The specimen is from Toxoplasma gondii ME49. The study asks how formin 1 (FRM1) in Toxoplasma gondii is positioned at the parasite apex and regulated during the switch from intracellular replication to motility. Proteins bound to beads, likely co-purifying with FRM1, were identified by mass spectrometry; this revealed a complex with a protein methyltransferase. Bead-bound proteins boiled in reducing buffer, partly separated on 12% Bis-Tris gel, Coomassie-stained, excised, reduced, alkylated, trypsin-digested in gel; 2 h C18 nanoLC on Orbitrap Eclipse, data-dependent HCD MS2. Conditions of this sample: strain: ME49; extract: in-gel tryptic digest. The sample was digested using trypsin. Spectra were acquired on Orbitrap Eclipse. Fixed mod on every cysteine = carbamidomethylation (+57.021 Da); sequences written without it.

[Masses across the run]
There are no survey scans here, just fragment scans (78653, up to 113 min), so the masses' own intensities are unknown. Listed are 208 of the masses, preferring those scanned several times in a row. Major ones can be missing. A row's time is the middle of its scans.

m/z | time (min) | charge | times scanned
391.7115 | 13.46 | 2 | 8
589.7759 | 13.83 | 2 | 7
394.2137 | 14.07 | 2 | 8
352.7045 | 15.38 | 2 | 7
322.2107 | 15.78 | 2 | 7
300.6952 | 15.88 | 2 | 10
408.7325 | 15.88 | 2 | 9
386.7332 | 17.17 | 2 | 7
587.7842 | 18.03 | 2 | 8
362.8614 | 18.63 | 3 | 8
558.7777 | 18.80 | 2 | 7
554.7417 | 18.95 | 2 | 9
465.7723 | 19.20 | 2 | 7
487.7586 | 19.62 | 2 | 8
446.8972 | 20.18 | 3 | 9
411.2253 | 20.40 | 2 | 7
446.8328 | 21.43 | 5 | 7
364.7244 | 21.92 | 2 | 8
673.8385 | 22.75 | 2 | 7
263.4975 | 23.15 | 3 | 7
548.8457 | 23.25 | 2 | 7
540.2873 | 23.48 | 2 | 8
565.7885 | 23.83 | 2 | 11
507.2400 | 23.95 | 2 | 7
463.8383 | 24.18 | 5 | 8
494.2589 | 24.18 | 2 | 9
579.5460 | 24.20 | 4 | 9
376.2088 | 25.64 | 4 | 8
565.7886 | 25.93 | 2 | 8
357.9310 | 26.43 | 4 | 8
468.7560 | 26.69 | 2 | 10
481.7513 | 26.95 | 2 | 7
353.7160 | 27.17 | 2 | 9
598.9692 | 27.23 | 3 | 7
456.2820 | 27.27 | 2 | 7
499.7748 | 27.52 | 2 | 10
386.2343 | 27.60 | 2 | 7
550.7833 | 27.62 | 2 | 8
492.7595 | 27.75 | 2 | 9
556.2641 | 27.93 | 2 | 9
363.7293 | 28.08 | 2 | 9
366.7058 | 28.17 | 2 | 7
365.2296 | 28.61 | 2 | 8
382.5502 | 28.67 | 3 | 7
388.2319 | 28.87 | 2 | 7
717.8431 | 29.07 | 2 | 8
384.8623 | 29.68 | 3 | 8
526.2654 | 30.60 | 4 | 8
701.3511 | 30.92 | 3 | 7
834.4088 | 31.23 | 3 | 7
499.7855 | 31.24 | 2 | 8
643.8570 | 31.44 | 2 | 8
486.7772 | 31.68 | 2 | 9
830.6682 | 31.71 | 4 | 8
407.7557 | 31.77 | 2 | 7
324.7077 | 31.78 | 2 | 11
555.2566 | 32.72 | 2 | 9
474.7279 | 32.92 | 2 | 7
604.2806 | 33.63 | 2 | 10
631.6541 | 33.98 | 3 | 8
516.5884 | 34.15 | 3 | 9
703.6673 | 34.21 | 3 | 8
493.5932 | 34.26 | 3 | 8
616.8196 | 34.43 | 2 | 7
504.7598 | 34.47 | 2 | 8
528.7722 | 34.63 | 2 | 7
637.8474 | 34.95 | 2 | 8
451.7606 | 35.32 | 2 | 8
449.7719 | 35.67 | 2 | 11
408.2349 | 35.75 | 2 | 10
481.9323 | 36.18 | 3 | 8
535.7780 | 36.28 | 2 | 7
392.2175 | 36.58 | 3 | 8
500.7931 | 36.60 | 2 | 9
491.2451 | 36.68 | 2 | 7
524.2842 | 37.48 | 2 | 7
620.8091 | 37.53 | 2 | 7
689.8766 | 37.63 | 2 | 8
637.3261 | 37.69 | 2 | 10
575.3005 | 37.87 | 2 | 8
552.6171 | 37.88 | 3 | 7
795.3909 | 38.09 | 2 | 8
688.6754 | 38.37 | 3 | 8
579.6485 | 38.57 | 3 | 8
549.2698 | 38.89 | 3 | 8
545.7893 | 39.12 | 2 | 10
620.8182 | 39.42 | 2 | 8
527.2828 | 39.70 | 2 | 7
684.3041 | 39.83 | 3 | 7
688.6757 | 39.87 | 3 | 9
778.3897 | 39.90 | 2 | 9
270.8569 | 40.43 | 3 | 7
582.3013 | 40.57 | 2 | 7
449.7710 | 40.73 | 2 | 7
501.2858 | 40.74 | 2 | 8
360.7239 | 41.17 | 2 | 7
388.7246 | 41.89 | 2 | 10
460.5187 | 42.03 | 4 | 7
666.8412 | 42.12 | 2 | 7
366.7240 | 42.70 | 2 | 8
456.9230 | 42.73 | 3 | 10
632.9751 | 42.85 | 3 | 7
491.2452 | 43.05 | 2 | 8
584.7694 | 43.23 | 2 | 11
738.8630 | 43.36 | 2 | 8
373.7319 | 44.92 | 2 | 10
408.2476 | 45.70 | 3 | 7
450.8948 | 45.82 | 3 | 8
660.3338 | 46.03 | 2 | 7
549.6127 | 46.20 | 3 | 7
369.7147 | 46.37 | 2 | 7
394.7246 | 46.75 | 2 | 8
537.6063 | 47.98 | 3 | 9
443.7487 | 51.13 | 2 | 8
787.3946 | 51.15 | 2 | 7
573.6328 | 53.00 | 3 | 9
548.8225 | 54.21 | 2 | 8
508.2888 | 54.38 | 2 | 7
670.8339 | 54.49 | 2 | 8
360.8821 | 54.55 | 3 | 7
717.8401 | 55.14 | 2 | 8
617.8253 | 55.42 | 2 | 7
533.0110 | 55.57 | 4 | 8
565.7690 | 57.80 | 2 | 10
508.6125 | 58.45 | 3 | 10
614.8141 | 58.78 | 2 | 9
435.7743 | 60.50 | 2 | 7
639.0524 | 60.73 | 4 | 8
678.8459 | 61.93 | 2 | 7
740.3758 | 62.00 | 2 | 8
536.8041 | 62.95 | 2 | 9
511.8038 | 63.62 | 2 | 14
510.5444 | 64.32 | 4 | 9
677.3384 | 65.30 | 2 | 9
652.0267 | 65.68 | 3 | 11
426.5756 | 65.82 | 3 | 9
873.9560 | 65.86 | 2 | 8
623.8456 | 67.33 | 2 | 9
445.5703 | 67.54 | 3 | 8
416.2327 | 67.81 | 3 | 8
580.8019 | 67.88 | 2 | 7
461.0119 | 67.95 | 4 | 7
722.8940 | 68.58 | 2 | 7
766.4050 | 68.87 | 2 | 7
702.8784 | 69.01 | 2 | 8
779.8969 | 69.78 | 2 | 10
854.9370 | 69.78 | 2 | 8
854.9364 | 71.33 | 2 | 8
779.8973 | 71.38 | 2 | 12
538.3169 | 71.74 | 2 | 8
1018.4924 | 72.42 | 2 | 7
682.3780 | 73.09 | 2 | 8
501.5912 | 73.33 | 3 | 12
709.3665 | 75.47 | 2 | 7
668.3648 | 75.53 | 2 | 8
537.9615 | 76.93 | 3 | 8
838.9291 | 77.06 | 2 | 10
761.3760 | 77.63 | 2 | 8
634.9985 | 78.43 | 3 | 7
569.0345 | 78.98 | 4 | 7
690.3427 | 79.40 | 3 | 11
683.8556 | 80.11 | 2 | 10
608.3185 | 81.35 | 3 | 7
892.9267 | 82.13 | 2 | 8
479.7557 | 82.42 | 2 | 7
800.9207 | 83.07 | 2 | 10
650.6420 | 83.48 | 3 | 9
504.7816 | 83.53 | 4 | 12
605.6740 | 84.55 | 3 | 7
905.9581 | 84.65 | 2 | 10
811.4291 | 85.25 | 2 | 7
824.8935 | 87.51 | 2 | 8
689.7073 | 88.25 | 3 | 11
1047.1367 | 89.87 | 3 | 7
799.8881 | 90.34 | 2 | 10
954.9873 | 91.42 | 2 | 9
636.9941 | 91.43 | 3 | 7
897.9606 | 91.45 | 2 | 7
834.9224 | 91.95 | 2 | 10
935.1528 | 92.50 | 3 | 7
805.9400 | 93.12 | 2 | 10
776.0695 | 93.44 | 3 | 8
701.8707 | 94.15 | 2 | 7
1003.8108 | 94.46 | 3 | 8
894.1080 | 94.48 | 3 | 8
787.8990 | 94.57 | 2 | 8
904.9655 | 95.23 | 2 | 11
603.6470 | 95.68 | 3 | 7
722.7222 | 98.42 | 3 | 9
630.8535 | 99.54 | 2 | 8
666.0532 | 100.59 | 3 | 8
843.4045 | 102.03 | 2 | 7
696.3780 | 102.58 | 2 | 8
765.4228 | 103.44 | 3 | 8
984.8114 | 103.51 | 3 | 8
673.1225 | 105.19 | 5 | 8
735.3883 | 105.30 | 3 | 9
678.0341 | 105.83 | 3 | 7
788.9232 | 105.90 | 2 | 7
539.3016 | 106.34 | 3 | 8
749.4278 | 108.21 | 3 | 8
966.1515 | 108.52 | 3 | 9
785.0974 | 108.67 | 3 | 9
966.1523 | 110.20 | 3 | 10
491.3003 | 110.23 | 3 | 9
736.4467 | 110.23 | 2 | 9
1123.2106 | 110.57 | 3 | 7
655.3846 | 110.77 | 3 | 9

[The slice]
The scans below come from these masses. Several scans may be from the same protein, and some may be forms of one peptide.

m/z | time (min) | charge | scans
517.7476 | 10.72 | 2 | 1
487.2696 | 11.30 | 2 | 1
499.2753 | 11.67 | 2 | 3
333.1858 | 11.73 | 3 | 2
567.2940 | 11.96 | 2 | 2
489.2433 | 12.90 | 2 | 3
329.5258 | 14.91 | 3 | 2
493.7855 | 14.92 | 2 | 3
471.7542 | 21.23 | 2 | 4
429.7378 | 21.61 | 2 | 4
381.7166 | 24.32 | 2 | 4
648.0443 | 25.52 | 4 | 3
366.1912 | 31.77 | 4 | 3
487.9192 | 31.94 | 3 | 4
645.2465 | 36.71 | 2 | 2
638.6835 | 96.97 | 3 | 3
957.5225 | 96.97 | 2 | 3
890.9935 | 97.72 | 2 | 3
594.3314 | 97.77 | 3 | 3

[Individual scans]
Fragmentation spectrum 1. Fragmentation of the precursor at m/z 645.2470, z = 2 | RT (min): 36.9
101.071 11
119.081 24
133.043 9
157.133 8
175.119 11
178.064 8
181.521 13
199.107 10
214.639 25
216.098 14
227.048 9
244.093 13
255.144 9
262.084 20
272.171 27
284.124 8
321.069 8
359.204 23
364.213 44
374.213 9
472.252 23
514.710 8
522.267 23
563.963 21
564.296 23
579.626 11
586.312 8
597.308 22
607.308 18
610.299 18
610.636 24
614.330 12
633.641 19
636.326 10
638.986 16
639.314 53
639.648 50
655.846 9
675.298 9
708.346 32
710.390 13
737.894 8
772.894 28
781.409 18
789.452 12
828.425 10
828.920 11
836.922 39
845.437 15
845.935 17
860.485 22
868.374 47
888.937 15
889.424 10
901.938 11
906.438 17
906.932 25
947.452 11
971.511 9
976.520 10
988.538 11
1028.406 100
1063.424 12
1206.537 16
Interpretation: TCCCWYSPR
Est. probability: 99%
Fragment assignments:
* 175.119 = y1
* 272.171 = y2
* 359.204 = y3
* 522.267 = y4
* 708.346 = y5
* 868.374 = y6
* 1028.406 = y7
* 514.710 = y7^2+
* 262.084 = b2
* 255.144 = y2-NH3
* 133.043 = imm. C(cam)

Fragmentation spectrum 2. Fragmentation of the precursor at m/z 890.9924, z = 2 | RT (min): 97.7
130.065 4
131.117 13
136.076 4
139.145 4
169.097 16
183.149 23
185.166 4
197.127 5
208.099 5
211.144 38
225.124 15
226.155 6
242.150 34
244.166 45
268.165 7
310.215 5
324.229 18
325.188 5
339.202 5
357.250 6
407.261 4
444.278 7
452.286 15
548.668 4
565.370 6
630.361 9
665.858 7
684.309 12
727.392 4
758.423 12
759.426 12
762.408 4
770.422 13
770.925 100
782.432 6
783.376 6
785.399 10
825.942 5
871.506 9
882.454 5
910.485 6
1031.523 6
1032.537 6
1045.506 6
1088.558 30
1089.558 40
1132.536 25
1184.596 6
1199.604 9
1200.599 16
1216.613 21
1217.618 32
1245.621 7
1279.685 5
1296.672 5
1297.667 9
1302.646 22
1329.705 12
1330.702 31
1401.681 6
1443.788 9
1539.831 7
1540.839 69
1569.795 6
Interpretation: LQPLLQGCLGAWSLPK
Est. probability: 99%
Fragment assignments:
* 244.166 = y2
* 357.250 = y3
* 444.278 = y4
* 630.361 = y5
* 758.423 = y7
* 871.506 = y8
* 1088.558 = y10
* 1216.613 = y11
* 1329.705 = y12
* 1539.831 = y14
* 770.422 = y14^2+
* 242.150 = b2
* 339.202 = b3
* 452.286 = b4
* 565.370 = b5
* 910.485 = b8
* 226.155 = y2-H2O
* 825.942 = y15-NH3^2+
* 225.124 = b2-NH3
* 324.229 = int PLL
* 1089.558 = y10 M+1

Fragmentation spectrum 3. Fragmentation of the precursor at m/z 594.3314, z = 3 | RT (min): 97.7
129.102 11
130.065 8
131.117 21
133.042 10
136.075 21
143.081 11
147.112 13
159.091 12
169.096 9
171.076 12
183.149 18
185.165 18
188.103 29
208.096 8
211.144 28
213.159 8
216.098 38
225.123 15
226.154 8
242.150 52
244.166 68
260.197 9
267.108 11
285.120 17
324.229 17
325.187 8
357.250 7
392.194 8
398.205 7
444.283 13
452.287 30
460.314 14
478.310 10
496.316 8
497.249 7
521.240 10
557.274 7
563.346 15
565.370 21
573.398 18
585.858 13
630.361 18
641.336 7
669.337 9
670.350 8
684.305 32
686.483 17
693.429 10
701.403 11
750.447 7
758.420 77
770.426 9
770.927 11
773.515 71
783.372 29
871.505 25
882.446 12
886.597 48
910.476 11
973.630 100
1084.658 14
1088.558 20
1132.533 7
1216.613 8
Same neutral mass as scan 2, at another charge and at about the same time. The peaks in common include that scan's y3, y4, y5, y7, y8, y10, y11 and y14^2+.
Interpretation: LQPLLQGCLGAWSLPK
Est. probability: 99%
Fragment assignments:
* 147.112 = y1
* 244.166 = y2
* 357.250 = y3
* 444.283 = y4
* 630.361 = y5
* 701.403 = y6
* 758.420 = y7
* 871.505 = y8
* 1088.558 = y10
* 1216.613 = y11
* 770.426 = y14^2+
* 242.150 = b2
* 452.287 = b4
* 565.370 = b5
* 693.429 = b6
* 750.447 = b7
* 910.476 = b8
* 129.102 = y1-H2O
* 226.154 = y2-H2O
* 225.123 = b2-NH3
* 324.229 = int PLL
* 669.337 = int PLLQGC
* 133.042 = imm. C(cam)
* 159.091 = imm. W
* 770.927 = y14^2+ M+1
Another precursor seems to contribute: NTSLSILSLLK, charge 2, m/z 594.86; its peaks: b2 216.098, y2 260.197, y4 460.314, y5 573.398, y6 686.483, y7 773.515, y8 886.597, y9 973.630

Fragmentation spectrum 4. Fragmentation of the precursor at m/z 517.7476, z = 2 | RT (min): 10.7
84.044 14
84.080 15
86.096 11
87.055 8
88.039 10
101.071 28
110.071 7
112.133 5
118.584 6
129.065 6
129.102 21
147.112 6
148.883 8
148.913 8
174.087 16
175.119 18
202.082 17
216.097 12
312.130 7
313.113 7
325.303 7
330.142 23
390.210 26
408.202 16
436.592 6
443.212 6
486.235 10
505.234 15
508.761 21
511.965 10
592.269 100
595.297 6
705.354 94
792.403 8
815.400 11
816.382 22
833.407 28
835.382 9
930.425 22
Interpretation: NSQLSDQSR
Est. probability: 99%
Fragment assignments:
* 175.119 = y1
* 390.210 = y3
* 505.234 = y4
* 592.269 = y5
* 705.354 = y6
* 833.407 = y7
* 202.082 = b2
* 330.142 = b3
* 815.400 = y7-H2O
* 816.382 = y7-NH3
* 408.202 = y7-H2O^2+
* 312.130 = b3-H2O
* 313.113 = b3-NH3
* 87.055 = a1
* 174.087 = a2
* 216.097 = int SQ
* 84.044 = imm. Q-NH3
* 86.096 = imm. L/I
* 88.039 = imm. D
* 101.071 = imm. Q

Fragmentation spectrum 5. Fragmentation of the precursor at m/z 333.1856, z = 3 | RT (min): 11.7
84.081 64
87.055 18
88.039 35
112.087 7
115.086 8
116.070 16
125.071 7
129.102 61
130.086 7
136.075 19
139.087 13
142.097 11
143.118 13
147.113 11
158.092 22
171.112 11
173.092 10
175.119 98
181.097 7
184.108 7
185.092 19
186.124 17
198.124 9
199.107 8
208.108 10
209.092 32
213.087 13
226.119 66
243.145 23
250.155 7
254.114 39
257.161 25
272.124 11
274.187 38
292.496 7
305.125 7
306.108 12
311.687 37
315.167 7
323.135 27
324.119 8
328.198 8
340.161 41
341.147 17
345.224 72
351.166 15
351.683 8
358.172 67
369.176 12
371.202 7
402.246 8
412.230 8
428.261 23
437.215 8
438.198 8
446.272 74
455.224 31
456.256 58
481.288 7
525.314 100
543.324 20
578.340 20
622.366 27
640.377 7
Interpretation: NKDPPTAVR
Est. probability: 98%
Fragment assignments:
* 175.119 = y1
* 274.187 = y2
* 345.224 = y3
* 446.272 = y4
* 543.324 = y5
* 640.377 = y6
* 243.145 = b2
* 358.172 = b3
* 455.224 = b4
* 158.092 = y1-NH3
* 257.161 = y2-NH3
* 328.198 = y3-NH3
* 428.261 = y4-H2O
* 525.314 = y5-H2O
* 622.366 = y6-H2O
* 311.687 = y6-H2O^2+
* 226.119 = b2-NH3
* 340.161 = b3-H2O
* 341.147 = b3-NH3
* 437.215 = b4-H2O
* 438.198 = b4-NH3
* 87.055 = a1
* 143.118 = int AV-CO
* 171.112 = int AV
* 173.092 = int TA
* 181.097 = int PT-H2O
* 185.092 = int DP-CO
* 199.107 = int PT
* 213.087 = int DP
* 84.081 = imm. K-NH3
* 88.039 = imm. D
* 112.087 = imm. R-NH3

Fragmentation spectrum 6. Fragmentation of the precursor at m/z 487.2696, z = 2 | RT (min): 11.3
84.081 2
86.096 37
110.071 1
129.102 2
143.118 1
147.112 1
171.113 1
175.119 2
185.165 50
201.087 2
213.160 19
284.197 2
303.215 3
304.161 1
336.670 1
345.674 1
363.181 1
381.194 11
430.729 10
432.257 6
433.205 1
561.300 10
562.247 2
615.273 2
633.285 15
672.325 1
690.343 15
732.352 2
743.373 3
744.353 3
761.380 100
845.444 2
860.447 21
Interpretation: IVAEEERK
Est. probability: 99%
Fragment assignments:
* 147.112 = y1
* 303.215 = y2
* 432.257 = y3
* 561.300 = y4
* 690.343 = y5
* 345.674 = y5^2+
* 761.380 = y6
* 381.194 = y6^2+
* 860.447 = y7
* 430.729 = y7^2+
* 213.160 = b2
* 284.197 = b3
* 129.102 = y1-H2O
* 672.325 = y5-H2O
* 336.670 = y5-H2O^2+
* 743.373 = y6-H2O
* 744.353 = y6-NH3
* 185.165 = a2
* 143.118 = int VA-CO
* 171.113 = int VA
* 201.087 = int AE
* 84.081 = imm. K-NH3
* 86.096 = imm. L/I

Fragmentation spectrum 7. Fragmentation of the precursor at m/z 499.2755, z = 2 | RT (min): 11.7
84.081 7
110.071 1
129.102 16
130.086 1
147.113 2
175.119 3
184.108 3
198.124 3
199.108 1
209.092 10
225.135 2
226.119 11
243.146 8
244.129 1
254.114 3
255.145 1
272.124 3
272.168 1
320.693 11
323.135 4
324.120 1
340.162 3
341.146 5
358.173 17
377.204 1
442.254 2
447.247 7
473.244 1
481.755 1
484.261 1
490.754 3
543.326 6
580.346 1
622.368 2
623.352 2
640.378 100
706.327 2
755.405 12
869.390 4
The same neutral mass as scan 5, in a different charge state and at about the same time. Recurring here: scan 5's b2, b3, y1, y5 and y6.
Interpretation: NKDPPTAVR
Est. probability: 99%
Fragment assignments:
* 175.119 = y1
* 543.326 = y5
* 272.168 = y5^2+
* 640.378 = y6
* 320.693 = y6^2+
* 755.405 = y7
* 442.254 = y8^2+
* 243.146 = b2
* 358.173 = b3
* 622.368 = y6-H2O
* 623.352 = y6-NH3
* 225.135 = b2-H2O
* 226.119 = b2-NH3
* 340.162 = b3-H2O
* 341.146 = b3-NH3
* 199.108 = int PT
* 244.129 = int KD
* 84.081 = imm. K-NH3

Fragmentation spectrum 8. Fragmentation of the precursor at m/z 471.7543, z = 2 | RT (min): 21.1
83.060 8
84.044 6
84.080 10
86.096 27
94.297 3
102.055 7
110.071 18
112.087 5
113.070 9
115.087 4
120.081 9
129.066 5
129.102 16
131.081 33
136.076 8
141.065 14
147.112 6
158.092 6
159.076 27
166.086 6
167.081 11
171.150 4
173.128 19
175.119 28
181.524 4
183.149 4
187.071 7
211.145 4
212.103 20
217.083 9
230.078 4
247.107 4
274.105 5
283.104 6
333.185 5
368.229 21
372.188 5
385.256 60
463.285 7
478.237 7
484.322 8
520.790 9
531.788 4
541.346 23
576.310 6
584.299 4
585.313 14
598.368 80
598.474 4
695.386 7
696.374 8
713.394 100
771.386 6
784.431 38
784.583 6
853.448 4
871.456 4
Interpretation: ASADGGVPLR
Est. probability: 99%
Fragment assignments:
* 175.119 = y1
* 385.256 = y3
* 484.322 = y4
* 541.346 = y5
* 598.368 = y6
* 713.394 = y7
* 784.431 = y8
* 871.456 = y9
* 159.076 = b2
* 158.092 = y1-NH3
* 368.229 = y3-NH3
* 695.386 = y7-H2O
* 696.374 = y7-NH3
* 853.448 = y9-H2O
* 141.065 = b2-H2O
* 212.103 = b3-H2O
* 131.081 = a2
* 183.149 = int PL-CO
* 187.071 = int AD
* 211.145 = int PL
* 230.078 = int DGG
* 274.105 = int SAD
* 86.096 = imm. L/I
* 112.087 = imm. R-NH3

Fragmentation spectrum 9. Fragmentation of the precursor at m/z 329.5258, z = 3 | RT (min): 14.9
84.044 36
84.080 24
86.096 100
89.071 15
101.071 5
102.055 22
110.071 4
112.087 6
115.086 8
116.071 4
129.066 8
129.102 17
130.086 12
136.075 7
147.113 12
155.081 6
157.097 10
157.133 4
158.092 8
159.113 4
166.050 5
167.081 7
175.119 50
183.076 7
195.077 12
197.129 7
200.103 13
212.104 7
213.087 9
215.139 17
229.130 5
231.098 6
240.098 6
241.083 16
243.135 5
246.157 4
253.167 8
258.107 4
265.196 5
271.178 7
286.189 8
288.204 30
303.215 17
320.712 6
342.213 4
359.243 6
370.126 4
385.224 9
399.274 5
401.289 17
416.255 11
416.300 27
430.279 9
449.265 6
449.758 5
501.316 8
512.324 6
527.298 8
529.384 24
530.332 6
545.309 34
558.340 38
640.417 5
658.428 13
Interpretation: AQEELLRK
Est. probability: 99%
Fragment assignments:
* 147.113 = y1
* 303.215 = y2
* 416.300 = y3
* 529.384 = y4
* 265.196 = y4^2+
* 658.428 = y5
* 200.103 = b2
* 129.102 = y1-H2O
* 130.086 = y1-NH3
* 286.189 = y2-NH3
* 399.274 = y3-NH3
* 640.417 = y5-H2O
* 320.712 = y5-H2O^2+
* 449.265 = y7-H2O^2+
* 449.758 = y7-NH3^2+
* 183.076 = b2-NH3
* 512.324 = int ELLR
* 84.044 = imm. E-H2O
* 84.080 = imm. K-NH3
* 86.096 = imm. L/I
* 101.071 = imm. Q
* 102.055 = imm. E
* 112.087 = imm. R-NH3

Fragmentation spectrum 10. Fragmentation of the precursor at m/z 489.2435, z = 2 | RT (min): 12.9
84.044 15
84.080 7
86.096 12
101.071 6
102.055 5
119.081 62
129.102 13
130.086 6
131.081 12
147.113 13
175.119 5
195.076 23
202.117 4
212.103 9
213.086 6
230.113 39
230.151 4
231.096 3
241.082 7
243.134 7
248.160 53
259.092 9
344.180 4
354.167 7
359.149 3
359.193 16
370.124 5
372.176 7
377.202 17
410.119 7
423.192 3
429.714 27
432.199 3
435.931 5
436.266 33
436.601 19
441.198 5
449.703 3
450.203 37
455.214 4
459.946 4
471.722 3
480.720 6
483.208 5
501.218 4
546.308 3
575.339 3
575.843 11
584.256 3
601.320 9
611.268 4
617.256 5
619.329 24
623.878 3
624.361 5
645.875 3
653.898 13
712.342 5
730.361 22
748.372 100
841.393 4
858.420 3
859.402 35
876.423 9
Interpretation: TQEELETK
Est. probability: 99%
Fragment assignments:
* 147.113 = y1
* 248.160 = y2
* 377.202 = y3
* 619.329 = y5
* 748.372 = y6
* 876.423 = y7
* 230.113 = b2
* 129.102 = y1-H2O
* 130.086 = y1-NH3
* 230.151 = y2-H2O
* 359.193 = y3-H2O
* 601.320 = y5-H2O
* 730.361 = y6-H2O
* 858.420 = y7-H2O
* 859.402 = y7-NH3
* 429.714 = y7-H2O^2+
* 212.103 = b2-H2O
* 213.086 = b2-NH3
* 584.256 = b5-NH3
* 202.117 = a2
* 231.096 = int ET
* 241.082 = int EE-H2O
* 243.134 = int EL
* 259.092 = int EE
* 344.180 = int LET
* 354.167 = int EEL-H2O
* 372.176 = int EEL
* 501.218 = int EELE
* 84.044 = imm. E-H2O
* 84.080 = imm. K-NH3
* 86.096 = imm. L/I
* 101.071 = imm. Q
* 102.055 = imm. E

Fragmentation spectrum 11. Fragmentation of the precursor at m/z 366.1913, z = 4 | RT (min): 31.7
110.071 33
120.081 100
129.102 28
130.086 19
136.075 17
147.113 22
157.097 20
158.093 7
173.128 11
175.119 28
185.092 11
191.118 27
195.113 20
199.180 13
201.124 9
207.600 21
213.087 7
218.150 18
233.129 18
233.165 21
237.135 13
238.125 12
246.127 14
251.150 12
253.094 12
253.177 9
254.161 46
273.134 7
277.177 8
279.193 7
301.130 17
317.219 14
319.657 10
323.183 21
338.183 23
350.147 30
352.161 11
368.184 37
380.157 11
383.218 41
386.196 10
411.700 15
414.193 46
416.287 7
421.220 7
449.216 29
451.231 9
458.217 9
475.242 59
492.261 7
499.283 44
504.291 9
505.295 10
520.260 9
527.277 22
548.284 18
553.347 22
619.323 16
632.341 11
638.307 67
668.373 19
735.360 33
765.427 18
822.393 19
Interpretation: RPCLISPYHYR
Est. probability: 99%
Fragment assignments:
* 175.119 = y1
* 338.183 = y2
* 475.242 = y3
* 238.125 = y3^2+
* 638.307 = y4
* 319.657 = y4^2+
* 735.360 = y5
* 368.184 = y5^2+
* 822.393 = y6
* 411.700 = y6^2+
* 254.161 = b2
* 414.193 = b3
* 207.600 = b3^2+
* 527.277 = b4
* 158.093 = y1-NH3
* 458.217 = y3-NH3
* 237.135 = b2-NH3
* 386.196 = a3
* 499.283 = a4
* 110.071 = imm. H
* 136.075 = imm. Y

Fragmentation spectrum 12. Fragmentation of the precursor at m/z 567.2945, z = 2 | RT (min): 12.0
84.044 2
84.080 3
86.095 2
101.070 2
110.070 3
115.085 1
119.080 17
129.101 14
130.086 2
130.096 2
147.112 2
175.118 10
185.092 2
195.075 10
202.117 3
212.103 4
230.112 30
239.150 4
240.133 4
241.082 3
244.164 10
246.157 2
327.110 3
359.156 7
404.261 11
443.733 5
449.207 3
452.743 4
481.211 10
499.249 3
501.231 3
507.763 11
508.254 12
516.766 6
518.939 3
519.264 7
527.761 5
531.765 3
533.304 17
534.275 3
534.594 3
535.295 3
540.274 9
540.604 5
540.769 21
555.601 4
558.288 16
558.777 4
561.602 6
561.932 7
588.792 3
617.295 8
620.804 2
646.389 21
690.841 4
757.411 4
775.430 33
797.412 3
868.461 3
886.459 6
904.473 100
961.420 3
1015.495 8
Against scan 10, this peptide measures about 156.10 Da heavier. The peaks in common include that scan's b2. Shifted by that mass: that scan's y2 to 404.261 (y3 here), y3 to 533.304 (y4 here), y5 to 775.430 (y6 here), y6 to 904.473 (y7 here).
Interpretation: TQEELETKR
Est. probability: 99%
Fragment assignments:
* 175.118 = y1
* 404.261 = y3
* 533.304 = y4
* 646.389 = y5
* 775.430 = y6
* 904.473 = y7
* 452.743 = y7^2+
* 516.766 = y8^2+
* 230.112 = b2
* 359.156 = b3
* 886.459 = y7-H2O
* 443.733 = y7-H2O^2+
* 1015.495 = y8-NH3
* 507.763 = y8-H2O^2+
* 508.254 = y8-NH3^2+
* 212.103 = b2-H2O
* 202.117 = a2
* 558.288 = p-H2O^2+
* 558.777 = p-NH3^2+
* 84.044 = imm. E-H2O
* 84.080 = imm. K-NH3
* 86.095 = imm. L/I
* 101.070 = imm. Q

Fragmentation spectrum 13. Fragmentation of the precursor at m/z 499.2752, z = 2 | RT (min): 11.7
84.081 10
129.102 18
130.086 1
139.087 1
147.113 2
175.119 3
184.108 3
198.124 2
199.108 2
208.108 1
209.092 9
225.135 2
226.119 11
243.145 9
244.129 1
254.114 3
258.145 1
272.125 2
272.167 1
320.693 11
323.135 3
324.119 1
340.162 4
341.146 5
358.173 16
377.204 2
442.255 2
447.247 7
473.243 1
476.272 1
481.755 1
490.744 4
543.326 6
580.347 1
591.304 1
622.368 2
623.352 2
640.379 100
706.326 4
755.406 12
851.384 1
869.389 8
The same precursor as scan 7 and at about the same time. The peaks in common include scan 7's b3, y1, y5, y5^2+, y6, y6^2+, y7 and y8^2+.
Interpretation: NKDPPTAVR
Est. probability: 99%
Fragment assignments:
* 175.119 = y1
* 543.326 = y5
* 272.167 = y5^2+
* 640.379 = y6
* 320.693 = y6^2+
* 755.406 = y7
* 442.255 = y8^2+
* 243.145 = b2
* 358.173 = b3
* 622.368 = y6-H2O
* 623.352 = y6-NH3
* 225.135 = b2-H2O
* 226.119 = b2-NH3
* 340.162 = b3-H2O
* 341.146 = b3-NH3
* 199.108 = int PT
* 244.129 = int KD
* 84.081 = imm. K-NH3

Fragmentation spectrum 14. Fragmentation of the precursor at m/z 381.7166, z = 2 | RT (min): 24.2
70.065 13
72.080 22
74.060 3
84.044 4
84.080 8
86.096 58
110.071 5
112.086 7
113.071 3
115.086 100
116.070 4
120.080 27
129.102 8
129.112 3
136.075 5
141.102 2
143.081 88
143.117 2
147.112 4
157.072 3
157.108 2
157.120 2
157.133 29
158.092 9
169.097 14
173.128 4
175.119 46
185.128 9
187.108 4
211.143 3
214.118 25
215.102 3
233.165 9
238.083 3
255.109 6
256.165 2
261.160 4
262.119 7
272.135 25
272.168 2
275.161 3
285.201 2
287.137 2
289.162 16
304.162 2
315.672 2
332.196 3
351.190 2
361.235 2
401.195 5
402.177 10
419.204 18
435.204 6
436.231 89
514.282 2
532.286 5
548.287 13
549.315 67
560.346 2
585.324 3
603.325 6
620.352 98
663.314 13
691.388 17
Interpretation: AAALFNR
Est. probability: 99%
Fragment assignments:
* 175.119 = y1
* 289.162 = y2
* 436.231 = y3
* 549.315 = y4
* 275.161 = y4^2+
* 620.352 = y5
* 691.388 = y6
* 143.081 = b2
* 214.118 = b3
* 157.108 = y1-H2O
* 158.092 = y1-NH3
* 272.135 = y2-NH3
* 419.204 = y3-NH3
* 532.286 = y4-NH3
* 603.325 = y5-NH3
* 115.086 = a2
* 157.133 = int AL-CO
* 185.128 = int AL
* 233.165 = int LF-CO
* 256.165 = int AAL
* 261.160 = int LF
* 262.119 = int FN
* 332.196 = int ALF
* 86.096 = imm. L/I
* 112.086 = imm. R-NH3
* 120.080 = imm. F
* 129.112 = imm. R

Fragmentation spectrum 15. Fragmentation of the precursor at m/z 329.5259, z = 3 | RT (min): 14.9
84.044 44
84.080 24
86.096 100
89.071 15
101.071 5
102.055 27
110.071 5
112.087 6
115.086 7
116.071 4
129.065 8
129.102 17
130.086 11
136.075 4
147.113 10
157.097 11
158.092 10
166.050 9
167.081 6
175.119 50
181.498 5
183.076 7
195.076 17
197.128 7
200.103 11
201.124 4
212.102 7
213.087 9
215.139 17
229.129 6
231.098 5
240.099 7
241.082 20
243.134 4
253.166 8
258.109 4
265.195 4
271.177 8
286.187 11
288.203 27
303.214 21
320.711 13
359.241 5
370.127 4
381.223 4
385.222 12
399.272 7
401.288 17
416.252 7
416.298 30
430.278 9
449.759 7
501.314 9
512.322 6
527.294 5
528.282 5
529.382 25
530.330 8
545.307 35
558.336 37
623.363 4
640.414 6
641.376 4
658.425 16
Same precursor as scan 9 and at about the same time. Recurring here: scan 9's b2, y1, y2, y3, y4, y4^2+ and y5.
Interpretation: AQEELLRK
Est. probability: 99%
Fragment assignments:
* 147.113 = y1
* 303.214 = y2
* 416.298 = y3
* 529.382 = y4
* 265.195 = y4^2+
* 658.425 = y5
* 200.103 = b2
* 129.102 = y1-H2O
* 130.086 = y1-NH3
* 286.187 = y2-NH3
* 399.272 = y3-NH3
* 640.414 = y5-H2O
* 320.711 = y5-H2O^2+
* 449.759 = y7-NH3^2+
* 183.076 = b2-NH3
* 512.322 = int ELLR
* 84.044 = imm. E-H2O
* 84.080 = imm. K-NH3
* 86.096 = imm. L/I
* 101.071 = imm. Q
* 102.055 = imm. E
* 112.087 = imm. R-NH3

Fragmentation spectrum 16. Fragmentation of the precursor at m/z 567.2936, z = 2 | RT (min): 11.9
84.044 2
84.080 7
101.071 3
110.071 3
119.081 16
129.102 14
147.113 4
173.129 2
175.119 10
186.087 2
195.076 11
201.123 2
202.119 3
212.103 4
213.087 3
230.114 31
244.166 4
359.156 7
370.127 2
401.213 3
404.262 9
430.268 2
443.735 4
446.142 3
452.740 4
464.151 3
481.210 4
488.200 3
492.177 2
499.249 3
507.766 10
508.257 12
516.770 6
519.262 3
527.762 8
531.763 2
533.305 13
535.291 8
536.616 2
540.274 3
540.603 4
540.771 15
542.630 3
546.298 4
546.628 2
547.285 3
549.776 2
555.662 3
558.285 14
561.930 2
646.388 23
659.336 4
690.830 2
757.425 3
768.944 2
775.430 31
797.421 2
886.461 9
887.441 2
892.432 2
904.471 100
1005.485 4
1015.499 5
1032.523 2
Same precursor as scan 12 and at about the same time. Recurring here: that scan's y1, y3, y4, y5, y6, y7, y7^2+ and y8^2+.
Interpretation: TQEELETKR
Est. probability: 99%
Fragment assignments:
* 175.119 = y1
* 404.262 = y3
* 533.305 = y4
* 646.388 = y5
* 775.430 = y6
* 904.471 = y7
* 452.740 = y7^2+
* 1032.523 = y8
* 516.770 = y8^2+
* 230.114 = b2
* 359.156 = b3
* 488.200 = b4
* 757.425 = y6-H2O
* 886.461 = y7-H2O
* 887.441 = y7-NH3
* 443.735 = y7-H2O^2+
* 1015.499 = y8-NH3
* 507.766 = y8-H2O^2+
* 508.257 = y8-NH3^2+
* 212.103 = b2-H2O
* 213.087 = b2-NH3
* 202.119 = a2
* 558.285 = p-H2O^2+
* 84.044 = imm. E-H2O
* 84.080 = imm. K-NH3
* 101.071 = imm. Q

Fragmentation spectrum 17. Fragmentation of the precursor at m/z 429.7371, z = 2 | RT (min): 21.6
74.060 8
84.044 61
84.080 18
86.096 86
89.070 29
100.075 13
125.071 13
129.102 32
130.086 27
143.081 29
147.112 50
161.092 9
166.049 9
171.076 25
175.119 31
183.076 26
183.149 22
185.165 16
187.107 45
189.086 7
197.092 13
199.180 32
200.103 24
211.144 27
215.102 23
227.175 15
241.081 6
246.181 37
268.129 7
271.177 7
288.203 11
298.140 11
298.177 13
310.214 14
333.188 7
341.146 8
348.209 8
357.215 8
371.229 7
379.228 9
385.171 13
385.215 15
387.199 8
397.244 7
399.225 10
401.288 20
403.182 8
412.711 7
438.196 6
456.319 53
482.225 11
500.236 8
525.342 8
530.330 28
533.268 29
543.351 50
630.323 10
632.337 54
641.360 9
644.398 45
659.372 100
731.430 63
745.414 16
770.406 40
Compared with scan 9, the neutral mass is about 128.10 Da lighter. The peaks in common include that scan's b2. Shifted by that mass: that scan's y2 to 175.119 (y1 here), y3 to 288.203 (y2 here), y4 to 401.288 (y3 here), y5 to 530.330 (y4 here).
Interpretation: AQEELLR
Est. probability: 99%
Fragment assignments:
* 175.119 = y1
* 288.203 = y2
* 401.288 = y3
* 530.330 = y4
* 659.372 = y5
* 200.103 = b2
* 271.177 = y2-NH3
* 641.360 = y5-H2O
* 770.406 = y6-NH3
* 385.215 = y6-H2O^2+
* 183.076 = b2-NH3
* 500.236 = int QEEL
* 84.044 = imm. E-H2O
* 86.096 = imm. L/I

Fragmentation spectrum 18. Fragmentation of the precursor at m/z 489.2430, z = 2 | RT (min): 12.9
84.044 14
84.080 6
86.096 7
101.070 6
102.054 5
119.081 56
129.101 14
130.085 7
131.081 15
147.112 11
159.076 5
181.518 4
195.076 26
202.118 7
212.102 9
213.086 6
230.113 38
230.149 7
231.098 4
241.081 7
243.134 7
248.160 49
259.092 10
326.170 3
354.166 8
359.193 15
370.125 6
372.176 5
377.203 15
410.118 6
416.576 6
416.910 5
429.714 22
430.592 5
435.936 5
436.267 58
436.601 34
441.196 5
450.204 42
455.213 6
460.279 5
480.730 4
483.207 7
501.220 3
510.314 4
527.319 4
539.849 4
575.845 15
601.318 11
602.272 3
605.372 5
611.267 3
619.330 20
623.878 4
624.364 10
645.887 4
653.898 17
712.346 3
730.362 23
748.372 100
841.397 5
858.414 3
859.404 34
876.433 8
The same precursor as scan 10 and at about the same time. Recurring here: scan 10's b2, y1, y2, y3, y5, y6 and y7.
Interpretation: TQEELETK
Est. probability: 99%
Fragment assignments:
* 147.112 = y1
* 248.160 = y2
* 377.203 = y3
* 619.330 = y5
* 748.372 = y6
* 876.433 = y7
* 230.113 = b2
* 129.101 = y1-H2O
* 130.085 = y1-NH3
* 230.149 = y2-H2O
* 359.193 = y3-H2O
* 601.318 = y5-H2O
* 730.362 = y6-H2O
* 858.414 = y7-H2O
* 859.404 = y7-NH3
* 429.714 = y7-H2O^2+
* 212.102 = b2-H2O
* 213.086 = b2-NH3
* 202.118 = a2
* 480.730 = p-NH3^2+
* 231.098 = int ET
* 241.081 = int EE-H2O
* 243.134 = int EL
* 259.092 = int EE
* 354.166 = int EEL-H2O
* 372.176 = int EEL
* 501.220 = int EELE
* 84.044 = imm. E-H2O
* 84.080 = imm. K-NH3
* 86.096 = imm. L/I
* 101.070 = imm. Q
* 102.054 = imm. E

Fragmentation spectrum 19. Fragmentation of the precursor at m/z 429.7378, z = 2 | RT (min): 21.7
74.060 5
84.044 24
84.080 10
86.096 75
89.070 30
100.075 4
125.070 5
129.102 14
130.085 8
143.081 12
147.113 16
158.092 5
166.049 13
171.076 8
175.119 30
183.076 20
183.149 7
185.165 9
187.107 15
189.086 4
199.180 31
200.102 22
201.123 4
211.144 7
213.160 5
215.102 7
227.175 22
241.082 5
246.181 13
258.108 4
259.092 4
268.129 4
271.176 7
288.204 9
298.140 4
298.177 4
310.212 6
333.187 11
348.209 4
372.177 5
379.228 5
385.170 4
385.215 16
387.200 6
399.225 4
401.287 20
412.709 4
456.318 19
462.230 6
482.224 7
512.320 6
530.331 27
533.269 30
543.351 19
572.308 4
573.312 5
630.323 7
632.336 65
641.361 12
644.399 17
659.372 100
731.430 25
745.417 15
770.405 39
The same precursor as scan 17 and at about the same time. Shared peaks include that scan's b2, y1, y2, y3, y4 and y5.
Interpretation: AQEELLR
Est. probability: 99%
Fragment assignments:
* 175.119 = y1
* 288.204 = y2
* 401.287 = y3
* 530.331 = y4
* 659.372 = y5
* 200.102 = b2
* 158.092 = y1-NH3
* 271.176 = y2-NH3
* 512.320 = y4-H2O
* 641.361 = y5-H2O
* 770.405 = y6-NH3
* 385.215 = y6-H2O^2+
* 183.076 = b2-NH3
* 199.180 = int LL-CO
* 227.175 = int LL
* 241.082 = int EE-H2O
* 258.108 = int QE
* 259.092 = int EE
* 372.177 = int EEL
* 84.044 = imm. E-H2O
* 86.096 = imm. L/I

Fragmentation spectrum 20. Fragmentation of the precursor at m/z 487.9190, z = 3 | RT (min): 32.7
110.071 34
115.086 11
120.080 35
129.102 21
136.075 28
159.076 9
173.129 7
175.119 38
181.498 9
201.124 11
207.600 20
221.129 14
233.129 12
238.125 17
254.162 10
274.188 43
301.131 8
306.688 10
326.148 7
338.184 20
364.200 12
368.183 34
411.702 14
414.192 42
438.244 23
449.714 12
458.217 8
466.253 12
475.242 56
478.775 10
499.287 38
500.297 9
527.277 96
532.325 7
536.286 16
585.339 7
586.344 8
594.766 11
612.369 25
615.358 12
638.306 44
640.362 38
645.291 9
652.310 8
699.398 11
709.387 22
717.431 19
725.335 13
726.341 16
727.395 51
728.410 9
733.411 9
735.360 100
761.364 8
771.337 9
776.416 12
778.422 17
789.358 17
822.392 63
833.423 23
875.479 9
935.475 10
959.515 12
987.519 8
The same neutral mass as scan 11, in a different charge state. Recurring here: that scan's y2, y3, y3^2+, y4, y5, y5^2+, y6 and y6^2+.
Interpretation: RPCLISPYHYR
Est. probability: 99%
Fragment assignments:
* 175.119 = y1
* 338.184 = y2
* 475.242 = y3
* 238.125 = y3^2+
* 638.306 = y4
* 735.360 = y5
* 368.183 = y5^2+
* 822.392 = y6
* 411.702 = y6^2+
* 935.475 = y7
* 254.162 = b2
* 414.192 = b3
* 207.600 = b3^2+
* 527.277 = b4
* 640.362 = b5
* 727.395 = b6
* 364.200 = b6^2+
* 987.519 = b8
* 458.217 = y3-NH3
* 709.387 = b6-H2O
* 612.369 = a5
* 699.398 = a6
* 959.515 = a8
* 173.129 = int IS-CO
* 201.124 = int IS
* 301.131 = int YH
* 110.071 = imm. H
* 136.075 = imm. Y

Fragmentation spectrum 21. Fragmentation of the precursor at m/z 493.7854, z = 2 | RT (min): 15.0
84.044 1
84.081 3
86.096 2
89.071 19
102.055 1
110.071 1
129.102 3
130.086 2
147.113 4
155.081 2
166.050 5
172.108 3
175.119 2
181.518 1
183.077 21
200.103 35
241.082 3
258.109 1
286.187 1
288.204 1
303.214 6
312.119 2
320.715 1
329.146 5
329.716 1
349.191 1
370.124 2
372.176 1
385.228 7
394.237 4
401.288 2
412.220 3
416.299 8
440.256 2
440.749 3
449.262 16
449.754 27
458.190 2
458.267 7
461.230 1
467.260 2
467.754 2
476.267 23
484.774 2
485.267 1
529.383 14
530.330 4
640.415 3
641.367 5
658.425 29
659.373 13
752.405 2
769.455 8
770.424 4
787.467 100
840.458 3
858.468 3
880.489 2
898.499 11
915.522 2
Same neutral mass as scan 15, in a different charge state and at about the same time. The peaks in common include scan 15's b2, y1, y2, y3, y4 and y5.
Interpretation: AQEELLRK
Est. probability: 99%
Fragment assignments:
* 147.113 = y1
* 303.214 = y2
* 416.299 = y3
* 529.383 = y4
* 658.425 = y5
* 329.716 = y5^2+
* 787.467 = y6
* 394.237 = y6^2+
* 915.522 = y7
* 458.267 = y7^2+
* 200.103 = b2
* 329.146 = b3
* 458.190 = b4
* 840.458 = b7
* 129.102 = y1-H2O
* 130.086 = y1-NH3
* 286.187 = y2-NH3
* 640.415 = y5-H2O
* 320.715 = y5-H2O^2+
* 769.455 = y6-H2O
* 385.228 = y6-H2O^2+
* 898.499 = y7-NH3
* 449.262 = y7-H2O^2+
* 449.754 = y7-NH3^2+
* 183.077 = b2-NH3
* 312.119 = b3-NH3
* 412.220 = b7-NH3^2+
* 172.108 = a2
* 485.267 = p-NH3^2+
* 258.109 = int QE
* 372.176 = int EEL
* 84.044 = imm. E-H2O
* 84.081 = imm. K-NH3
* 86.096 = imm. L/I
* 102.055 = imm. E

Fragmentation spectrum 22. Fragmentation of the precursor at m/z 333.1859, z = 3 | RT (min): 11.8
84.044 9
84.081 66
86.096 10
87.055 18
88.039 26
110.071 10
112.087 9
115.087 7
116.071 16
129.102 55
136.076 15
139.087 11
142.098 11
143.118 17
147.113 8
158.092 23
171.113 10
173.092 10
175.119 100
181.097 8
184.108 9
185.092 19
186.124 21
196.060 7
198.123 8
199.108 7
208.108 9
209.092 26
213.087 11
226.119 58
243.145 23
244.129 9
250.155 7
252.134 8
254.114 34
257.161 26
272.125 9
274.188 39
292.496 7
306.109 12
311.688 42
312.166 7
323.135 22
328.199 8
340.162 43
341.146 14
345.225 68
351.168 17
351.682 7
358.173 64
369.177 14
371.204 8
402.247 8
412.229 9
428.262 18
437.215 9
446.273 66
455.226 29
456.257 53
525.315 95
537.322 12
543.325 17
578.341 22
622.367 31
The same neutral mass as scan 13, in a different charge state and at about the same time. Shared peaks include that scan's b2, b3, y1 and y5.
Interpretation: NKDPPTAVR
Est. probability: 98%
Fragment assignments:
* 175.119 = y1
* 274.188 = y2
* 345.225 = y3
* 446.273 = y4
* 543.325 = y5
* 243.145 = b2
* 358.173 = b3
* 455.226 = b4
* 158.092 = y1-NH3
* 257.161 = y2-NH3
* 328.199 = y3-NH3
* 428.262 = y4-H2O
* 525.315 = y5-H2O
* 622.367 = y6-H2O
* 311.688 = y6-H2O^2+
* 226.119 = b2-NH3
* 340.162 = b3-H2O
* 341.146 = b3-NH3
* 437.215 = b4-H2O
* 87.055 = a1
* 143.118 = int AV-CO
* 171.113 = int AV
* 173.092 = int TA
* 181.097 = int PT-H2O
* 185.092 = int DP-CO
* 199.108 = int PT
* 213.087 = int DP
* 244.129 = int KD
* 84.081 = imm. K-NH3
* 88.039 = imm. D
* 112.087 = imm. R-NH3

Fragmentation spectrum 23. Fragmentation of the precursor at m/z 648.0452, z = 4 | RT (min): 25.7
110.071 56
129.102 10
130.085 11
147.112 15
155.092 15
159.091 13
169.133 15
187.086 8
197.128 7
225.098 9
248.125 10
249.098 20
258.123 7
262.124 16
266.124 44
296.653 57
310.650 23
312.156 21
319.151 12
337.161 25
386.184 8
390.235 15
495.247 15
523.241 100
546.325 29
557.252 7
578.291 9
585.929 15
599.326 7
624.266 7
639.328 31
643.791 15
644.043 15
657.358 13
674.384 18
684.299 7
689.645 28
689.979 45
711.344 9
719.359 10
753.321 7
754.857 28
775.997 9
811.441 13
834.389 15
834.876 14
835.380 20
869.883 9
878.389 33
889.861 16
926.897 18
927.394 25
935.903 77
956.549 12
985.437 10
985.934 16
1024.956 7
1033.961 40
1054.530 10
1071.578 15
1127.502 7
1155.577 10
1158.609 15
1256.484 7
Interpretation: HQAWPVDSCSEHTNEHQGVGSVK
Est. probability: 99%
Fragment assignments:
* 147.112 = y1
* 390.235 = y4
* 546.325 = y6
* 674.384 = y7
* 811.441 = y8
* 1054.530 = y10
* 1155.577 = y11
* 578.291 = y11^2+
* 711.344 = y13^2+
* 754.857 = y14^2+
* 834.876 = y15^2+
* 878.389 = y16^2+
* 585.929 = y16^3+
* 935.903 = y17^2+
* 624.266 = y17^3+
* 985.437 = y18^2+
* 1033.961 = y19^2+
* 689.645 = y19^3+
* 266.124 = b2
* 337.161 = b3
* 523.241 = b4
* 262.124 = b4^2+
* 310.650 = b5^2+
* 719.359 = b6
* 834.389 = b7
* 889.861 = b15^2+
* 129.102 = y1-H2O
* 130.085 = y1-NH3
* 657.358 = y7-NH3
* 869.883 = y16-NH3^2+
* 926.897 = y17-H2O^2+
* 927.394 = y17-NH3^2+
* 1024.956 = y19-H2O^2+
* 249.098 = b2-NH3
* 319.151 = b3-H2O
* 495.247 = a4
* 643.791 = p-NH3^4+
* 169.133 = int PV-CO
* 197.128 = int PV
* 258.123 = int AW
* 312.156 = int PVD
* 386.184 = int QAW
* 110.071 = imm. H
* 159.091 = imm. W
* 644.043 = p-NH3^4+ M+1
* 689.979 = y19^3+ M+1
* 835.380 = y15^2+ M+1
* 985.934 = y18^2+ M+1

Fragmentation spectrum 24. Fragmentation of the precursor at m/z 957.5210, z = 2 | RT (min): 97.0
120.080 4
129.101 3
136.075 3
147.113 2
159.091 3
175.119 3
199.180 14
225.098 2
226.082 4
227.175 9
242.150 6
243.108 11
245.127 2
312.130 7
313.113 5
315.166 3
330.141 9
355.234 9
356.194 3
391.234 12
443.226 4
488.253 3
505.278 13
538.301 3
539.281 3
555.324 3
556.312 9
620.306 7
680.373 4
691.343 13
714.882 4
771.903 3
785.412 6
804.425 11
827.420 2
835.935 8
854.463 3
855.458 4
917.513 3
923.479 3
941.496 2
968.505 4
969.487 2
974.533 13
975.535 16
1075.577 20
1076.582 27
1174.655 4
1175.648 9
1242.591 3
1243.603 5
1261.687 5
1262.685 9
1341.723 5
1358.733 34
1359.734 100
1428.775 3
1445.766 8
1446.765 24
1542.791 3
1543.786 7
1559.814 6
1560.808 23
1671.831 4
Interpretation: LLQNSPSVTGLLADNPFK
Est. probability: 99%
Fragment assignments:
* 147.113 = y1
* 391.234 = y3
* 505.278 = y4
* 620.306 = y5
* 691.343 = y6
* 804.425 = y7
* 917.513 = y8
* 974.533 = y9
* 1075.577 = y10
* 538.301 = y10^2+
* 1174.655 = y11
* 1261.687 = y12
* 1358.733 = y13
* 1445.766 = y14
* 1559.814 = y15
* 227.175 = b2
* 355.234 = b3
* 556.312 = b5
* 129.101 = y1-H2O
* 488.253 = y4-NH3
* 1341.723 = y13-NH3
* 714.882 = y14-NH3^2+
* 1542.791 = y15-NH3
* 771.903 = y15-NH3^2+
* 835.935 = y16-NH3^2+
* 539.281 = b5-NH3
* 923.479 = b9-NH3
* 199.180 = a2
* 242.150 = int LQ
* 243.108 = int QN
* 245.127 = int PF
* 312.130 = int QNS-H2O
* 330.141 = int QNS
* 356.194 = int LQN
* 443.226 = int LQNS
* 120.080 = imm. F
* 975.535 = y9 M+1

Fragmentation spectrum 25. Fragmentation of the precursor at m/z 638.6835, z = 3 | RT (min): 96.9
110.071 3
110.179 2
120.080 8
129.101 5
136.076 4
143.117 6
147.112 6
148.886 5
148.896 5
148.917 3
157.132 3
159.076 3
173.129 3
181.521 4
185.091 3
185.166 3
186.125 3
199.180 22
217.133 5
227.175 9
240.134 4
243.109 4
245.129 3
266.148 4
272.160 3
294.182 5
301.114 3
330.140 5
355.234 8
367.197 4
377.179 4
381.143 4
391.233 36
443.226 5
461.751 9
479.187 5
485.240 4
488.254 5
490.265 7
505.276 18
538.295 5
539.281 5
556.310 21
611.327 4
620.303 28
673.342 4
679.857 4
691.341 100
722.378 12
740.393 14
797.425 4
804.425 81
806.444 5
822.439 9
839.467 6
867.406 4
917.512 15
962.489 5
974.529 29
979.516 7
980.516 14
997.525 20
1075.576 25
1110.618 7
Same neutral mass as scan 24, at another charge and at about the same time. Shared peaks include scan 24's y4, y5, y6, y7, y8, y9, y10 and y10^2+.
Interpretation: LLQNSPSVTGLLADNPFK
Est. probability: 99%
Fragment assignments:
* 147.112 = y1
* 294.182 = y2
* 391.233 = y3
* 505.276 = y4
* 620.303 = y5
* 691.341 = y6
* 804.425 = y7
* 917.512 = y8
* 974.529 = y9
* 1075.576 = y10
* 538.295 = y10^2+
* 679.857 = y13^2+
* 227.175 = b2
* 355.234 = b3
* 556.310 = b5
* 740.393 = b7
* 839.467 = b8
* 997.525 = b10
* 1110.618 = b11
* 129.101 = y1-H2O
* 488.254 = y4-NH3
* 539.281 = b5-NH3
* 722.378 = b7-H2O
* 822.439 = b8-NH3
* 979.516 = b10-H2O
* 980.516 = b10-NH3
* 199.180 = a2
* 159.076 = int TG
* 185.091 = int SP
* 217.133 = int PF-CO
* 243.109 = int QN
* 245.129 = int PF
* 272.160 = int TGL
* 301.114 = int ADN
* 330.140 = int QNS
* 443.226 = int LQNS
* 120.080 = imm. F

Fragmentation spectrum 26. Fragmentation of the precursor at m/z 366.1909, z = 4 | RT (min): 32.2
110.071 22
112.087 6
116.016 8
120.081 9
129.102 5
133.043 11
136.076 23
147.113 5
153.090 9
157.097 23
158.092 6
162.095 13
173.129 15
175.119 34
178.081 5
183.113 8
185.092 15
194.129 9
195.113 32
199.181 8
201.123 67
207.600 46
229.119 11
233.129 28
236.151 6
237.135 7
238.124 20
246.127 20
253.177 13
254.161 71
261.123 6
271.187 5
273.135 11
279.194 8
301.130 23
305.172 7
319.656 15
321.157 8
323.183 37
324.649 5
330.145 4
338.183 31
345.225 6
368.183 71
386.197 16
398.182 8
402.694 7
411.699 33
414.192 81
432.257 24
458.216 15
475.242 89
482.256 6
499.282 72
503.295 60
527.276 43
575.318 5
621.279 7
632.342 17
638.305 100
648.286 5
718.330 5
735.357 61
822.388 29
The same neutral mass as scan 20, at another charge. The peaks in common include that scan's y2, y3, y3^2+, y4, y5, y5^2+, y6 and y6^2+.
Interpretation: RPCLISPYHYR
Est. probability: 99%
Fragment assignments:
* 175.119 = y1
* 338.183 = y2
* 475.242 = y3
* 238.124 = y3^2+
* 638.305 = y4
* 319.656 = y4^2+
* 735.357 = y5
* 368.183 = y5^2+
* 822.388 = y6
* 411.699 = y6^2+
* 254.161 = b2
* 414.192 = b3
* 207.600 = b3^2+
* 527.276 = b4
* 158.092 = y1-NH3
* 321.157 = y2-NH3
* 458.216 = y3-NH3
* 621.279 = y4-NH3
* 718.330 = y5-NH3
* 402.694 = y6-H2O^2+
* 236.151 = b2-H2O
* 237.135 = b2-NH3
* 386.197 = a3
* 499.282 = a4
* 157.097 = int SP-CO
* 173.129 = int IS-CO
* 183.113 = int IS-H2O
* 185.092 = int SP
* 201.123 = int IS
* 233.129 = int PY-CO
* 261.123 = int PY
* 273.135 = int YH-CO
* 301.130 = int YH
* 398.182 = int PYH
* 110.071 = imm. H
* 112.087 = imm. R-NH3
* 133.043 = imm. C(cam)
* 136.076 = imm. Y

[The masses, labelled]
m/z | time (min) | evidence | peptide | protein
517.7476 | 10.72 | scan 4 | NSQLSDQSR | Putative rhoptry protein (A0A7J6JWR2)
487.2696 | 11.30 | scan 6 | IVAEEERK | Putative rhoptry protein (A0A7J6JWR2)
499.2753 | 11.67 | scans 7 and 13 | NKDPPTAVR | Putative rhoptry protein (A0A7J6JWR2)
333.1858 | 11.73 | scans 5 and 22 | NKDPPTAVR | Putative rhoptry protein (A0A7J6JWR2)
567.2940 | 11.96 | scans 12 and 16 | TQEELETKR | Putative rhoptry protein (A0A7J6JWR2)
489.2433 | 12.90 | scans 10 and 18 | TQEELETK | Putative rhoptry protein (A0A7J6JWR2)
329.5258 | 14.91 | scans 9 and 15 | AQEELLRK | Putative rhoptry protein (A0A7J6JWR2)
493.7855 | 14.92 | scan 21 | AQEELLRK | Putative rhoptry protein (A0A7J6JWR2)
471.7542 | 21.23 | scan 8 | ASADGGVPLR | Putative rhoptry protein (A0A7J6JWR2)
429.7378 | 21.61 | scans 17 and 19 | AQEELLR | Putative rhoptry protein (A0A7J6JWR2)
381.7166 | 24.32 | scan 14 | AAALFNR | Putative rhoptry protein (A0A7J6JWR2)
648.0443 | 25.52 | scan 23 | HQAWPVDSCSEHTNEHQGVGSVK | Putative rhoptry protein (A0A7J6JWR2)
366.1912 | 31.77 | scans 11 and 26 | RPCLISPYHYR | Putative rhoptry protein (A0A7J6JWR2)
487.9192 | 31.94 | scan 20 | RPCLISPYHYR | Putative rhoptry protein (A0A7J6JWR2)
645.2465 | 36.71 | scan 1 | TCCCWYSPR | Putative rhoptry protein (A0A7J6JWR2)
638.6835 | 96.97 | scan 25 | LLQNSPSVTGLLADNPFK | Putative rhoptry protein (A0A7J6JWR2)
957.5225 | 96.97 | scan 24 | LLQNSPSVTGLLADNPFK | Putative rhoptry protein (A0A7J6JWR2)
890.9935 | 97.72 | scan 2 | LQPLLQGCLGAWSLPK | Putative rhoptry protein (A0A7J6JWR2)
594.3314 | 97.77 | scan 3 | LQPLLQGCLGAWSLPK | Putative rhoptry protein (A0A7J6JWR2)

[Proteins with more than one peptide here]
- Scans 1, 2, 3, 4, 5, 6, 7, 8, 9, 10, 11, 12, 13, 14, 15, 16, 17, 18, 19, 20, 21, 22, 23, 24, 25 and 26: 14 peptides of Putative rhoptry protein (TGRH88_054070, A0A7J6JWR2). These scans cover residues 369-407, 439-447, 672-682, 712-738, 795-802, 820-827, 834-842 and 975-1000 of its 1010 residues.